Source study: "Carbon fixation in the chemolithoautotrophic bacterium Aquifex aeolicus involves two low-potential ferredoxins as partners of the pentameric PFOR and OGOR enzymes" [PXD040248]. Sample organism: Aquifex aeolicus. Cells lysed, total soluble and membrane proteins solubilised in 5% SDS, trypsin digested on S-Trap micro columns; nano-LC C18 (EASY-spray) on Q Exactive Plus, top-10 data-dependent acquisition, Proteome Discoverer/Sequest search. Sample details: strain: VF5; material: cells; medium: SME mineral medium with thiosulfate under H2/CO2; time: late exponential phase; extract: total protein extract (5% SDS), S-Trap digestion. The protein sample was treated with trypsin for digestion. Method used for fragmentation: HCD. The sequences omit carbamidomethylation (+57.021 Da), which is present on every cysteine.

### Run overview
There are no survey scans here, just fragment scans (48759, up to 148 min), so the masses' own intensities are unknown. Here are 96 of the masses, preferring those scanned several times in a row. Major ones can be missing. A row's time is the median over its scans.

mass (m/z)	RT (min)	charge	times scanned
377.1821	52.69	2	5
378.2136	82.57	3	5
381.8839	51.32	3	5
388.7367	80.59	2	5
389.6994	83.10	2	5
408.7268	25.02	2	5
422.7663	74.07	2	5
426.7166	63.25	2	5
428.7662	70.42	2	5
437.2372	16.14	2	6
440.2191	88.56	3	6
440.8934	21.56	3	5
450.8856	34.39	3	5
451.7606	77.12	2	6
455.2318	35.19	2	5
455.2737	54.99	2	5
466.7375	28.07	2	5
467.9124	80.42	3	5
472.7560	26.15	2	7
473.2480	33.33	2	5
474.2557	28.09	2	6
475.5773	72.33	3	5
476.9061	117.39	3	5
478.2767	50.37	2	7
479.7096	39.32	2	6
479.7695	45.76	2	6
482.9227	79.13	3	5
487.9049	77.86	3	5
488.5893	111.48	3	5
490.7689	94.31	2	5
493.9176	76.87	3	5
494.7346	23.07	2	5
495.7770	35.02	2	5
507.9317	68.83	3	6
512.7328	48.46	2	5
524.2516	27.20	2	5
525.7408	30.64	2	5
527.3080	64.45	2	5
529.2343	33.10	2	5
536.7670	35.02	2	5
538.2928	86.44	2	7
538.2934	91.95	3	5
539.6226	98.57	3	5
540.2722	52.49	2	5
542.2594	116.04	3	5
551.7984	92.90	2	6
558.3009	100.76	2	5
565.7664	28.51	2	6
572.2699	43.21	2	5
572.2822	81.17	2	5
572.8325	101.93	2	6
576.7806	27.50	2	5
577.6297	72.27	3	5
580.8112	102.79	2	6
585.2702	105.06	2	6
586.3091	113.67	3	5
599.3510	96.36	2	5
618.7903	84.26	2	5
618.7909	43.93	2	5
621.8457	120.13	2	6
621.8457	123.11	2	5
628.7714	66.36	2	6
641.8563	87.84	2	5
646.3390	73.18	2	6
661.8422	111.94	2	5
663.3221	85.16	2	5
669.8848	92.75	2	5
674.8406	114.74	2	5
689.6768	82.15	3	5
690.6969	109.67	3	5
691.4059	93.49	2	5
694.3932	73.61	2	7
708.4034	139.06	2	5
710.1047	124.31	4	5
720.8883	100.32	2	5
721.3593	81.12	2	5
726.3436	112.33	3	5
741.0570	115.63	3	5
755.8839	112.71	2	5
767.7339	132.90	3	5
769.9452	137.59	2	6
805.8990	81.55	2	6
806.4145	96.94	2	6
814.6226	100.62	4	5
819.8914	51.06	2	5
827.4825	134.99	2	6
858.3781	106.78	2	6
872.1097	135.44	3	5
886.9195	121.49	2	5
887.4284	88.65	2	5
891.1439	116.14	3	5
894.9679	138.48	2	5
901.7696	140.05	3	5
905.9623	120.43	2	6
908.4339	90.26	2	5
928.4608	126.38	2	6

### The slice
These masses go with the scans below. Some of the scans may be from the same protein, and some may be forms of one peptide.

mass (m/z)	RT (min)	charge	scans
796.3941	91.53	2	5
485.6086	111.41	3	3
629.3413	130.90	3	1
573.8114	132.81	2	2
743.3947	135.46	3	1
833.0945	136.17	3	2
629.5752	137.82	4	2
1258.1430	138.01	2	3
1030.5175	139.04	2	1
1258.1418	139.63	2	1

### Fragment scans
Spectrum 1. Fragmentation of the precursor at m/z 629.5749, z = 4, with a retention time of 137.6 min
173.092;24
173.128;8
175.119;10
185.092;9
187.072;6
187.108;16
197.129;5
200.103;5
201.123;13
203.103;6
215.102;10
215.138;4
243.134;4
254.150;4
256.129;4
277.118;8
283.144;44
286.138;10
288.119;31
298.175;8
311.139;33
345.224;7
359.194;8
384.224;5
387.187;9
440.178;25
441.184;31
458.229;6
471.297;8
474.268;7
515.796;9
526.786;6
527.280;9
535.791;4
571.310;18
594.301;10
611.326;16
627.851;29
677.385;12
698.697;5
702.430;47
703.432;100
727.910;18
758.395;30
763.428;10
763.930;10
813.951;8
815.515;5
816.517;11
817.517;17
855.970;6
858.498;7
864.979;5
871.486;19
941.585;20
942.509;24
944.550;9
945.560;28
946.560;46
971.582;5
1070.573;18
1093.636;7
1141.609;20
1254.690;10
Ion assignments:
* 175.119 = y1
* 345.224 = y3
* 474.268 = y4
* 611.326 = y5
* 758.395 = y6
* 871.486 = y7
* 942.509 = y8
* 1070.573 = y9
* 535.791 = y9^2+
* 1141.609 = y10
* 571.310 = y10^2+
* 1254.690 = y11
* 627.851 = y11^2+
* 677.385 = y12^2+
* 727.910 = y13^2+
* 763.428 = y14^2+
* 813.951 = y15^2+
* 173.092 = b2
* 288.119 = b3
* 387.187 = b4
* 458.229 = b5
* 594.301 = y5-NH3
* 526.786 = y9-H2O^2+
* 527.280 = y9-NH3^2+
* 855.970 = y16-NH3^2+
* 359.194 = a4
* 286.138 = int ADV
* 384.224 = int LAQA
* 763.930 = y14^2+ 13C
Sequence: TADVAGDGTTTATVLAQAIFHEGLR (99%)

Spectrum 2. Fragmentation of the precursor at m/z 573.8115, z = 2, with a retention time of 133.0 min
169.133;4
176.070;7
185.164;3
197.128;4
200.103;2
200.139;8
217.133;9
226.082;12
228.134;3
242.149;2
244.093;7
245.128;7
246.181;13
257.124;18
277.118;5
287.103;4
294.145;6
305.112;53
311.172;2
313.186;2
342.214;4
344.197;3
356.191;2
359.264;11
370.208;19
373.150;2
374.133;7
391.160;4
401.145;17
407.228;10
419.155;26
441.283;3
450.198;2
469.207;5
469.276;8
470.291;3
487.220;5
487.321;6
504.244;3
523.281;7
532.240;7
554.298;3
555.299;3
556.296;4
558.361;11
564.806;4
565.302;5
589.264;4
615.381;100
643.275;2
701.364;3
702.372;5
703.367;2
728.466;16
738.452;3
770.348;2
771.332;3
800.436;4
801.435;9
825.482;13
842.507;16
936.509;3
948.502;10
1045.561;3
Ion assignments:
* 246.181 = y2
* 359.264 = y3
* 487.321 = y4
* 558.361 = y5
* 615.381 = y6
* 728.466 = y7
* 842.507 = y8
* 176.070 = b1
* 305.112 = b2
* 419.155 = b3
* 532.240 = b4
* 589.264 = b5
* 470.291 = y4-NH3
* 825.482 = y8-NH3
* 287.103 = b2-H2O
* 401.145 = b3-H2O
* 643.275 = b6-NH3
* 770.348 = b7-H2O
* 771.332 = b7-NH3
* 277.118 = a2
* 391.160 = a3
* 504.244 = a4
* 564.806 = parent-H2O^2+
* 565.302 = parent-NH3^2+
* 200.103 = int AQ
* 200.139 = int NI-CO
* 226.082 = int EN-H2O
* 228.134 = int NI
* 242.149 = int QL
* 244.093 = int EN
* 257.124 = int GAQ
* 313.186 = int AQL
* 356.191 = int NIGA
* 370.208 = int IGAQ
Sequence: (+27.99)-FENIGAQLVK (85%)

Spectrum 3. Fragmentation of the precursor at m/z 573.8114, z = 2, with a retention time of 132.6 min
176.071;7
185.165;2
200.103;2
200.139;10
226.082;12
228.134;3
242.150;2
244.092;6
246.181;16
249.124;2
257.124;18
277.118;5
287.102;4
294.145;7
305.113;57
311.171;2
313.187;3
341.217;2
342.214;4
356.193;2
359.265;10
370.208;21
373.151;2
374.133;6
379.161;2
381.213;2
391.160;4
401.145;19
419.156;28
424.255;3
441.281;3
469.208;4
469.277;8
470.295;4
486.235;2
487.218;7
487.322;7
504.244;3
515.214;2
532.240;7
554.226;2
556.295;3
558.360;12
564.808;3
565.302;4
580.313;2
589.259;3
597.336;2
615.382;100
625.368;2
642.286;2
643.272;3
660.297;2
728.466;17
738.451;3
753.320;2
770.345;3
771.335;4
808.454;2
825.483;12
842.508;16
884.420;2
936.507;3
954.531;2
Same precursor as scan 2 and at about the same time. Recurring here: that scan's b5, y2, y3, y4, y5, y6, y7 and y8.
Ion assignments:
* 246.181 = y2
* 359.265 = y3
* 487.322 = y4
* 558.360 = y5
* 615.382 = y6
* 728.466 = y7
* 842.508 = y8
* 176.071 = b1
* 305.113 = b2
* 419.156 = b3
* 532.240 = b4
* 589.259 = b5
* 660.297 = b6
* 470.295 = y4-NH3
* 825.483 = y8-NH3
* 954.531 = y9-NH3
* 287.102 = b2-H2O
* 401.145 = b3-H2O
* 515.214 = b4-NH3
* 642.286 = b6-H2O
* 643.272 = b6-NH3
* 770.345 = b7-H2O
* 771.335 = b7-NH3
* 884.420 = b8-NH3
* 277.118 = a2
* 391.160 = a3
* 504.244 = a4
* 564.808 = parent-H2O^2+
* 565.302 = parent-NH3^2+
* 200.103 = int AQ
* 200.139 = int NI-CO
* 226.082 = int EN-H2O
* 228.134 = int NI
* 242.150 = int QL
* 244.092 = int EN
* 257.124 = int GAQ
* 313.187 = int AQL
* 341.217 = int QLV
* 356.193 = int NIGA
* 370.208 = int IGAQ
Sequence: (+27.99)-FENIGAQLVK (70%)

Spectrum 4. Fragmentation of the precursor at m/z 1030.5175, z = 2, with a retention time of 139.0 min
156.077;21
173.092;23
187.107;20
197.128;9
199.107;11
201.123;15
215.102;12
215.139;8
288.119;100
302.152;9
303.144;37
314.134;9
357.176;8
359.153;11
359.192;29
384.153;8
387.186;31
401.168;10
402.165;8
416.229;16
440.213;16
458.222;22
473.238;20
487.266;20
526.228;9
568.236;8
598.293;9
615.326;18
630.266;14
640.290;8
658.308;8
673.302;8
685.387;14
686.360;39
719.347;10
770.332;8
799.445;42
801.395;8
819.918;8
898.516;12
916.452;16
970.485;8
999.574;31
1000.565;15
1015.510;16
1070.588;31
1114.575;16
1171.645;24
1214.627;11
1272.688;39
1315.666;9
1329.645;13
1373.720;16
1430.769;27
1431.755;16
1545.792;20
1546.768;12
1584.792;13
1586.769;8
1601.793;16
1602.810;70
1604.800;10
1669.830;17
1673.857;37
Compared with scan 1, this peptide measures about 455.25 Da lighter. The peaks in common include scan 1's b2, b3, b4 and b5. Moved by the same mass: that scan's y5 to 156.077 (y1 here), y6 to 303.144 (y2 here), y7 to 416.229 (y3 here), y8 to 487.266 (y4 here), y9 to 615.326 (y5 here).
Ion assignments:
* 156.077 = y1
* 303.144 = y2
* 416.229 = y3
* 487.266 = y4
* 615.326 = y5
* 686.360 = y6
* 799.445 = y7
* 898.516 = y8
* 999.574 = y9
* 1070.588 = y10
* 1171.645 = y11
* 1272.688 = y12
* 1373.720 = y13
* 1430.769 = y14
* 1545.792 = y15
* 1602.810 = y16
* 1673.857 = y17
* 173.092 = b2
* 288.119 = b3
* 387.186 = b4
* 458.222 = b5
* 630.266 = b7
* 598.293 = y5-NH3
* 1584.792 = y16-H2O
* 440.213 = b5-H2O
* 770.332 = b9-H2O
* 359.192 = a4
* 187.107 = int DV-CO
* 201.123 = int TV
* 215.102 = int DV
* 357.176 = int ADVA
Sequence: TADVAGDGTTTATVLAQAIFH (99%)

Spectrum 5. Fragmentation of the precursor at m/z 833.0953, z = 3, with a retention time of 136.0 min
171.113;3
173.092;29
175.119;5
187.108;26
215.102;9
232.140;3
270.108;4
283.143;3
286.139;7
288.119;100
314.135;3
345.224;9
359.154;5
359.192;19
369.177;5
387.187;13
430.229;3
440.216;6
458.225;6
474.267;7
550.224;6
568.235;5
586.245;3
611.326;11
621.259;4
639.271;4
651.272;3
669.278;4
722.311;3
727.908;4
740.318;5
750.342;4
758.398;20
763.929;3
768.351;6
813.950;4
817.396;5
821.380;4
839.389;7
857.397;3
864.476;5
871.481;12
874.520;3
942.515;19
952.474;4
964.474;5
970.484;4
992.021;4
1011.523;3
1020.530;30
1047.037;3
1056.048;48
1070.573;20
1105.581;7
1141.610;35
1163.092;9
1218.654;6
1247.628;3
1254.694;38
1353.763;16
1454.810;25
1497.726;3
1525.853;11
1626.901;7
Compared with scan 1, this peptide measures about 18.01 Da lighter. The peaks in common include that scan's y6, y7, y8, y9, y10, y11, y13^2+ and y15^2+.
Ion assignments:
* 175.119 = y1
* 345.224 = y3
* 474.267 = y4
* 611.326 = y5
* 758.398 = y6
* 871.481 = y7
* 942.515 = y8
* 1070.573 = y9
* 1141.610 = y10
* 1254.694 = y11
* 1353.763 = y12
* 1454.810 = y13
* 727.908 = y13^2+
* 1525.853 = y14
* 1626.901 = y15
* 813.950 = y15^2+
* 864.476 = y16^2+
* 992.021 = y19^2+
* 1020.530 = y20^2+
* 1056.048 = y21^2+
* 1105.581 = y22^2+
* 1163.092 = y23^2+
* 173.092 = b2
* 288.119 = b3
* 387.187 = b4
* 458.225 = b5
* 669.278 = b8
* 1011.523 = y20-H2O^2+
* 1047.037 = y21-H2O^2+
* 270.108 = b3-H2O
* 369.177 = b4-H2O
* 440.216 = b5-H2O
* 651.272 = b8-H2O
* 359.192 = a4
* 430.229 = a5
* 171.113 = int VA
* 187.108 = int DV-CO
* 215.102 = int DV
* 286.139 = int ADV
Sequence: TADVAGD(-18.01)GTTTATVLAQAIFHEGLR (85%)

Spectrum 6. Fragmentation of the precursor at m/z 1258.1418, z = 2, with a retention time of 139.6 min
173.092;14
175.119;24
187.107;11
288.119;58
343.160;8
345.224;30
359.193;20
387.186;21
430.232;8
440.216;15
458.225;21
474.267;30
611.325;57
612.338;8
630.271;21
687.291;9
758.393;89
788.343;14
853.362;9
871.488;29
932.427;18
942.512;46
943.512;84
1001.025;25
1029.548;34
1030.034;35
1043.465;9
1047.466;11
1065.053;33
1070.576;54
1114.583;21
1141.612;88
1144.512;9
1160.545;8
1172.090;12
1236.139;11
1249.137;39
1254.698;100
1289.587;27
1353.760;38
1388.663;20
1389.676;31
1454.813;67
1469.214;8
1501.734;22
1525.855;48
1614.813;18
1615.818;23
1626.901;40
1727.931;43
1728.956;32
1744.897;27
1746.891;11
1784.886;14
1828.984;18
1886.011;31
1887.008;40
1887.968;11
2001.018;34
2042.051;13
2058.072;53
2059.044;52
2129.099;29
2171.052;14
The same neutral mass as scan 1, at another charge, but 2 min later. Shared peaks include scan 1's y4, y5, y6, y7, y8, y9, y10 and y11.
Ion assignments:
* 175.119 = y1
* 345.224 = y3
* 474.267 = y4
* 611.325 = y5
* 758.393 = y6
* 871.488 = y7
* 942.512 = y8
* 1070.576 = y9
* 1141.612 = y10
* 1254.698 = y11
* 1353.760 = y12
* 1454.813 = y13
* 1525.855 = y14
* 1626.901 = y15
* 1727.931 = y16
* 1828.984 = y17
* 1886.011 = y18
* 943.512 = y18^2+
* 2001.018 = y19
* 1001.025 = y19^2+
* 2058.072 = y20
* 1029.548 = y20^2+
* 2129.099 = y21
* 1065.053 = y21^2+
* 1114.583 = y22^2+
* 1172.090 = y23^2+
* 173.092 = b2
* 288.119 = b3
* 387.186 = b4
* 458.225 = b5
* 630.271 = b7
* 687.291 = b8
* 788.343 = b9
* 2042.051 = b21
* 2171.052 = b22
* 440.216 = b5-H2O
* 1043.465 = b12-H2O
* 1144.512 = b13-H2O
* 359.193 = a4
* 430.232 = a5
* 1249.137 = parent-H2O^2+
* 343.160 = int DVAG
* 1887.008 = y18 13C
Sequence: TADVAGDGTTTATVLAQAIFHEGLR (99%)

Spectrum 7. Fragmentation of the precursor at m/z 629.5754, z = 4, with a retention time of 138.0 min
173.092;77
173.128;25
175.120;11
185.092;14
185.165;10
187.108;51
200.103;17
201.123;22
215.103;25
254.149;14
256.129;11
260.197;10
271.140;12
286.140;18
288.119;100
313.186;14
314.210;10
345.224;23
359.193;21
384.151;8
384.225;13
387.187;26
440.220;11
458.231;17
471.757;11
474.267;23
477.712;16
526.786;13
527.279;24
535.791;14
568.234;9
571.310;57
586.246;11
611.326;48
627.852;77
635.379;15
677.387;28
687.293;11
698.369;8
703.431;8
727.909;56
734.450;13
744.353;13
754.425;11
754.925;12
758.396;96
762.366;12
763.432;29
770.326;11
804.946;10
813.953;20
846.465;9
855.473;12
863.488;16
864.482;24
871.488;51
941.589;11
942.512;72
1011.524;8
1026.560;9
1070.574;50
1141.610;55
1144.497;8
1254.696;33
The same precursor as scan 1 and at about the same time. Recurring here: scan 1's y10, y10^2+, y11, y11^2+, y12^2+, y13^2+, y14^2+ and y15^2+.
Ion assignments:
* 175.120 = y1
* 345.224 = y3
* 474.267 = y4
* 611.326 = y5
* 758.396 = y6
* 942.512 = y8
* 471.757 = y8^2+
* 1070.574 = y9
* 535.791 = y9^2+
* 1141.610 = y10
* 571.310 = y10^2+
* 1254.696 = y11
* 627.852 = y11^2+
* 677.387 = y12^2+
* 727.909 = y13^2+
* 763.432 = y14^2+
* 813.953 = y15^2+
* 864.482 = y16^2+
* 173.092 = b2
* 288.119 = b3
* 387.187 = b4
* 687.293 = b8
* 526.786 = y9-H2O^2+
* 527.279 = y9-NH3^2+
* 754.425 = y14-H2O^2+
* 804.946 = y15-H2O^2+
* 855.473 = y16-H2O^2+
* 770.326 = b9-H2O
* 359.193 = a4
* 173.128 = int TV-CO
* 187.108 = int DV-CO
* 200.103 = int AQ
* 201.123 = int TV
* 215.103 = int DV
* 271.140 = int AQA
* 286.140 = int ADV
* 313.186 = int LAQ
* 314.210 = int TVL
* 384.225 = int LAQA
* 754.925 = y14-H2O^2+ 13C
Sequence: TADVAGDGTTTATVLAQAIFHEGLR (99%)

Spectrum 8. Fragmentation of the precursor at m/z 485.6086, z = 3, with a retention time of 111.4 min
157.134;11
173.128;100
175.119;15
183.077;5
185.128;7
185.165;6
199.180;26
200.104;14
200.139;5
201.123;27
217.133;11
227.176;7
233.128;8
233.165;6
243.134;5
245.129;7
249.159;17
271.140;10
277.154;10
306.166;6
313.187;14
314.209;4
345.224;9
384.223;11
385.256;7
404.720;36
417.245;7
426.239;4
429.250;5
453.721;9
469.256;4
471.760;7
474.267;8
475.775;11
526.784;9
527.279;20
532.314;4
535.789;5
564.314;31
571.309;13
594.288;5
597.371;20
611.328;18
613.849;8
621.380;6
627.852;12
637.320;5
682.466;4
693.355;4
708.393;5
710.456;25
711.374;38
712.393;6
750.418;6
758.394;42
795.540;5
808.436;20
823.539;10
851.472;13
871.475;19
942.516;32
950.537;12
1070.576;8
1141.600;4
Relative to scan 6, this peptide measures about 1060.47 Da lighter. Recurring here: that scan's y3, y4, y5, y6, y7, y8, y9 and y10.
Ion assignments:
* 175.119 = y1
* 345.224 = y3
* 474.267 = y4
* 611.328 = y5
* 306.166 = y5^2+
* 758.394 = y6
* 871.475 = y7
* 942.516 = y8
* 471.760 = y8^2+
* 1070.576 = y9
* 535.789 = y9^2+
* 1141.600 = y10
* 571.309 = y10^2+
* 627.852 = y11^2+
* 201.123 = b2
* 314.209 = b3
* 526.784 = y9-H2O^2+
* 527.279 = y9-NH3^2+
* 173.128 = a2
* 157.134 = int LA-CO
* 185.128 = int LA
* 200.104 = int AQ
* 271.140 = int AQA
* 313.187 = int LAQ
* 384.223 = int LAQA
* 469.256 = int AIFH
Sequence: TVLAQAIFHEGLR (99%)

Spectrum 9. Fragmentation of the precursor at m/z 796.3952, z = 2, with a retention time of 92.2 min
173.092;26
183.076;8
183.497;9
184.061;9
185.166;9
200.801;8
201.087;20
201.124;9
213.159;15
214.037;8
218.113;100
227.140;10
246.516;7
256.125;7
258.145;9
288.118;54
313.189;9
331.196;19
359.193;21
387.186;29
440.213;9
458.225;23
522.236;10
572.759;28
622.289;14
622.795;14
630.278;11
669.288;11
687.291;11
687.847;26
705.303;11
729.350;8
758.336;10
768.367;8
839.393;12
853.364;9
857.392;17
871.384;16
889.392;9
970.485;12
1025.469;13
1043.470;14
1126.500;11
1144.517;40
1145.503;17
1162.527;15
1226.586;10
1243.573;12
Compared with scan 4, this peptide measures about 468.24 Da lighter. The peaks in common include scan 4's b2, b3, b4, b5 and b7. Shifted by that mass: scan 4's y6 to 218.113 (y2 here), y7 to 331.196 (y3 here).
Ion assignments:
* 218.113 = y2
* 331.196 = y3
* 173.092 = b2
* 288.118 = b3
* 387.186 = b4
* 458.225 = b5
* 630.278 = b7
* 687.291 = b8
* 889.392 = b10
* 1162.527 = b13
* 201.087 = y2-NH3
* 313.189 = y3-H2O
* 440.213 = b5-H2O
* 669.288 = b8-H2O
* 871.384 = b10-H2O
* 1043.470 = b12-H2O
* 1144.517 = b13-H2O
* 1243.573 = b14-H2O
* 359.193 = a4
* 185.166 = int VL-CO
* 201.124 = int TV
* 213.159 = int VL
Sequence: TADVAGDGTTTATVLAQ (99%)

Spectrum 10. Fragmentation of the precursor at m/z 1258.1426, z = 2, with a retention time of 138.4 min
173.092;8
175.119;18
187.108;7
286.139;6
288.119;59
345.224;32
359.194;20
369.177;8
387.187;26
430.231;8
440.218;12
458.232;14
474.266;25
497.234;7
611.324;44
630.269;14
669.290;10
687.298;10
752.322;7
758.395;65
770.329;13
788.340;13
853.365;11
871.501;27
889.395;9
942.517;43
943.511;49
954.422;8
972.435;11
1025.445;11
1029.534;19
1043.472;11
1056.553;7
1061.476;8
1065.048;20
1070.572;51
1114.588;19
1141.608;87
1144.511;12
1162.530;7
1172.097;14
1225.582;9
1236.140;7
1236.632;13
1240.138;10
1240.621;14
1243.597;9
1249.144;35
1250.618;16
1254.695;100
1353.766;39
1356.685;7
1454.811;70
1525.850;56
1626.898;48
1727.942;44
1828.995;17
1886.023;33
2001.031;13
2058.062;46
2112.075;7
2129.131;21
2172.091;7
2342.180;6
The same neutral mass as scan 1, at another charge. The peaks in common include that scan's y3, y4, y5, y6, y8, y9, y10 and y11.
Ion assignments:
* 175.119 = y1
* 345.224 = y3
* 474.266 = y4
* 611.324 = y5
* 758.395 = y6
* 942.517 = y8
* 1070.572 = y9
* 1141.608 = y10
* 1254.695 = y11
* 1353.766 = y12
* 1454.811 = y13
* 1525.850 = y14
* 1626.898 = y15
* 1727.942 = y16
* 1828.995 = y17
* 1886.023 = y18
* 943.511 = y18^2+
* 2001.031 = y19
* 2058.062 = y20
* 1029.534 = y20^2+
* 1065.048 = y21^2+
* 1114.588 = y22^2+
* 1172.097 = y23^2+
* 173.092 = b2
* 288.119 = b3
* 387.187 = b4
* 630.269 = b7
* 687.298 = b8
* 788.340 = b9
* 889.395 = b10
* 1061.476 = b12
* 1162.530 = b13
* 2112.075 = y21-NH3
* 369.177 = b4-H2O
* 440.218 = b5-H2O
* 497.234 = b6-H2O
* 669.290 = b8-H2O
* 770.329 = b9-H2O
* 972.435 = b11-H2O
* 1043.472 = b12-H2O
* 1144.511 = b13-H2O
* 359.194 = a4
* 1249.144 = parent-H2O^2+
* 286.139 = int ADV
Sequence: TADVAGDGTTTATVLAQAIFHEGLR (99%)

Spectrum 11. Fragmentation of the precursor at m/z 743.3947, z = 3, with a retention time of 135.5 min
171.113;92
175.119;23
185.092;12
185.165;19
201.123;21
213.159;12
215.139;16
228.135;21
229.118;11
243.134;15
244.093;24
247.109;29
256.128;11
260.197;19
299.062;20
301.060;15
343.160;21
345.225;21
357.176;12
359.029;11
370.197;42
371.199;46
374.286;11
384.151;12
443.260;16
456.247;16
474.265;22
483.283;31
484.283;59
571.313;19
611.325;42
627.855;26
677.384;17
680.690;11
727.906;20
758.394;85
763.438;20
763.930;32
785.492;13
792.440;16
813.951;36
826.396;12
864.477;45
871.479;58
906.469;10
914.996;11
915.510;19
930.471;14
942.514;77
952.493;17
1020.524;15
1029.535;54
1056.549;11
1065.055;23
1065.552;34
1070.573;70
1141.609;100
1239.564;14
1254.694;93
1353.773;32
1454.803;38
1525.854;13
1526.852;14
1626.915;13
Relative to scan 6, the neutral mass is about 287.11 Da lighter. Recurring here: that scan's y10, y11, y12, y13, y14, y15, y20^2+ and y21^2+. Shifted by that mass: scan 6's b5 to 171.113 (b2 here), b7 to 343.160 (b4 here).
Ion assignments:
* 175.119 = y1
* 345.225 = y3
* 474.265 = y4
* 611.325 = y5
* 758.394 = y6
* 871.479 = y7
* 942.514 = y8
* 1070.573 = y9
* 1141.609 = y10
* 571.313 = y10^2+
* 1254.694 = y11
* 627.855 = y11^2+
* 1353.773 = y12
* 677.384 = y12^2+
* 1454.803 = y13
* 727.906 = y13^2+
* 1525.854 = y14
* 763.438 = y14^2+
* 1626.915 = y15
* 813.951 = y15^2+
* 864.477 = y16^2+
* 914.996 = y17^2+
* 1029.535 = y20^2+
* 1065.055 = y21^2+
* 171.113 = b2
* 228.135 = b3
* 343.160 = b4
* 1020.524 = y20-H2O^2+
* 1056.549 = y21-NH3^2+
* 185.165 = int VL-CO
* 201.123 = int TV
* 213.159 = int VL
* 244.093 = int AGD
* 1065.552 = y21^2+ 13C
* 1526.852 = y14 13C
Sequence: VAGDGTTTATVLAQAIFHEGLR (99%)

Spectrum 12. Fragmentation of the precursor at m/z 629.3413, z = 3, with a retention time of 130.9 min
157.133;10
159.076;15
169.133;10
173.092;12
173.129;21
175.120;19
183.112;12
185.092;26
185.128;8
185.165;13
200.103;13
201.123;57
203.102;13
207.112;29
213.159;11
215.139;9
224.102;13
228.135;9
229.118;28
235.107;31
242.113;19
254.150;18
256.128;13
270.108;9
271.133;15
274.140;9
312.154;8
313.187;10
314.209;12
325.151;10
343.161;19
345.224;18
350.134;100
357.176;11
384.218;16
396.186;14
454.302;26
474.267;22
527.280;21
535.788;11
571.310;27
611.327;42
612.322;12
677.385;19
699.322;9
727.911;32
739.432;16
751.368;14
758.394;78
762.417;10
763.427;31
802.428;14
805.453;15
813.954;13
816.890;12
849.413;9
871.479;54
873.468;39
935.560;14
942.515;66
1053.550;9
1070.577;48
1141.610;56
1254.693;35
Relative to scan 11, the neutral mass is about 342.16 Da lighter. Recurring here: that scan's y9, y10, y10^2+, y11, y12^2+, y13^2+, y14^2+ and y15^2+.
Ion assignments:
* 175.120 = y1
* 345.224 = y3
* 474.267 = y4
* 611.327 = y5
* 758.394 = y6
* 871.479 = y7
* 942.515 = y8
* 1070.577 = y9
* 535.788 = y9^2+
* 1141.610 = y10
* 571.310 = y10^2+
* 1254.693 = y11
* 677.385 = y12^2+
* 727.911 = y13^2+
* 763.427 = y14^2+
* 813.954 = y15^2+
* 159.076 = b2
* 1053.550 = y9-NH3
* 527.280 = y9-NH3^2+
* 242.113 = b3-H2O
* 343.161 = b4-H2O
* 157.133 = int LA-CO
* 173.092 = int TA
* 173.129 = int TV-CO
* 183.112 = int TV-H2O
* 185.092 = int TT-H2O
* 185.128 = int LA
* 185.165 = int VL-CO
* 200.103 = int AQ
* 201.123 = int TV
* 203.102 = int TT
* 213.159 = int VL
* 256.128 = int TTA-H2O
* 274.140 = int TTA
* 313.187 = int LAQ
* 314.209 = int TVL
Sequence: GTTTATVLAQAIFHEGLR (99%)

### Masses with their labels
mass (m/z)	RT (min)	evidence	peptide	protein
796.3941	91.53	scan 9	TADVAGDGTTTATVLAQ	groEL
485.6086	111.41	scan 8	TVLAQAIFHEGLR	groEL
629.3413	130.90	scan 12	GTTTATVLAQAIFHEGLR	groEL
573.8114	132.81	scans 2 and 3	(+27.99)-FENIGAQLVK	groEL
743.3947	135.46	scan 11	VAGDGTTTATVLAQAIFHEGLR	groEL
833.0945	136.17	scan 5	TADVAGD(-18.01)GTTTATVLAQAIFHEGLR	groEL
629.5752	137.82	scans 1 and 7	TADVAGDGTTTATVLAQAIFHEGLR	groEL
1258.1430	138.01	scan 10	TADVAGDGTTTATVLAQAIFHEGLR	groEL
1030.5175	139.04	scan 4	TADVAGDGTTTATVLAQAIFH	groEL
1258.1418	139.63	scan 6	TADVAGDGTTTATVLAQAIFHEGLR	groEL

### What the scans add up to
- Scans 1, 2, 4, 5, 6, 7, 8, 9, 10, 11 and 12: 7 peptides of Chaperonin GroEL (groEL, O67943). These scans cover residues 66-75 and 81-105 of its 545 residues. Scan 3 may belong here too.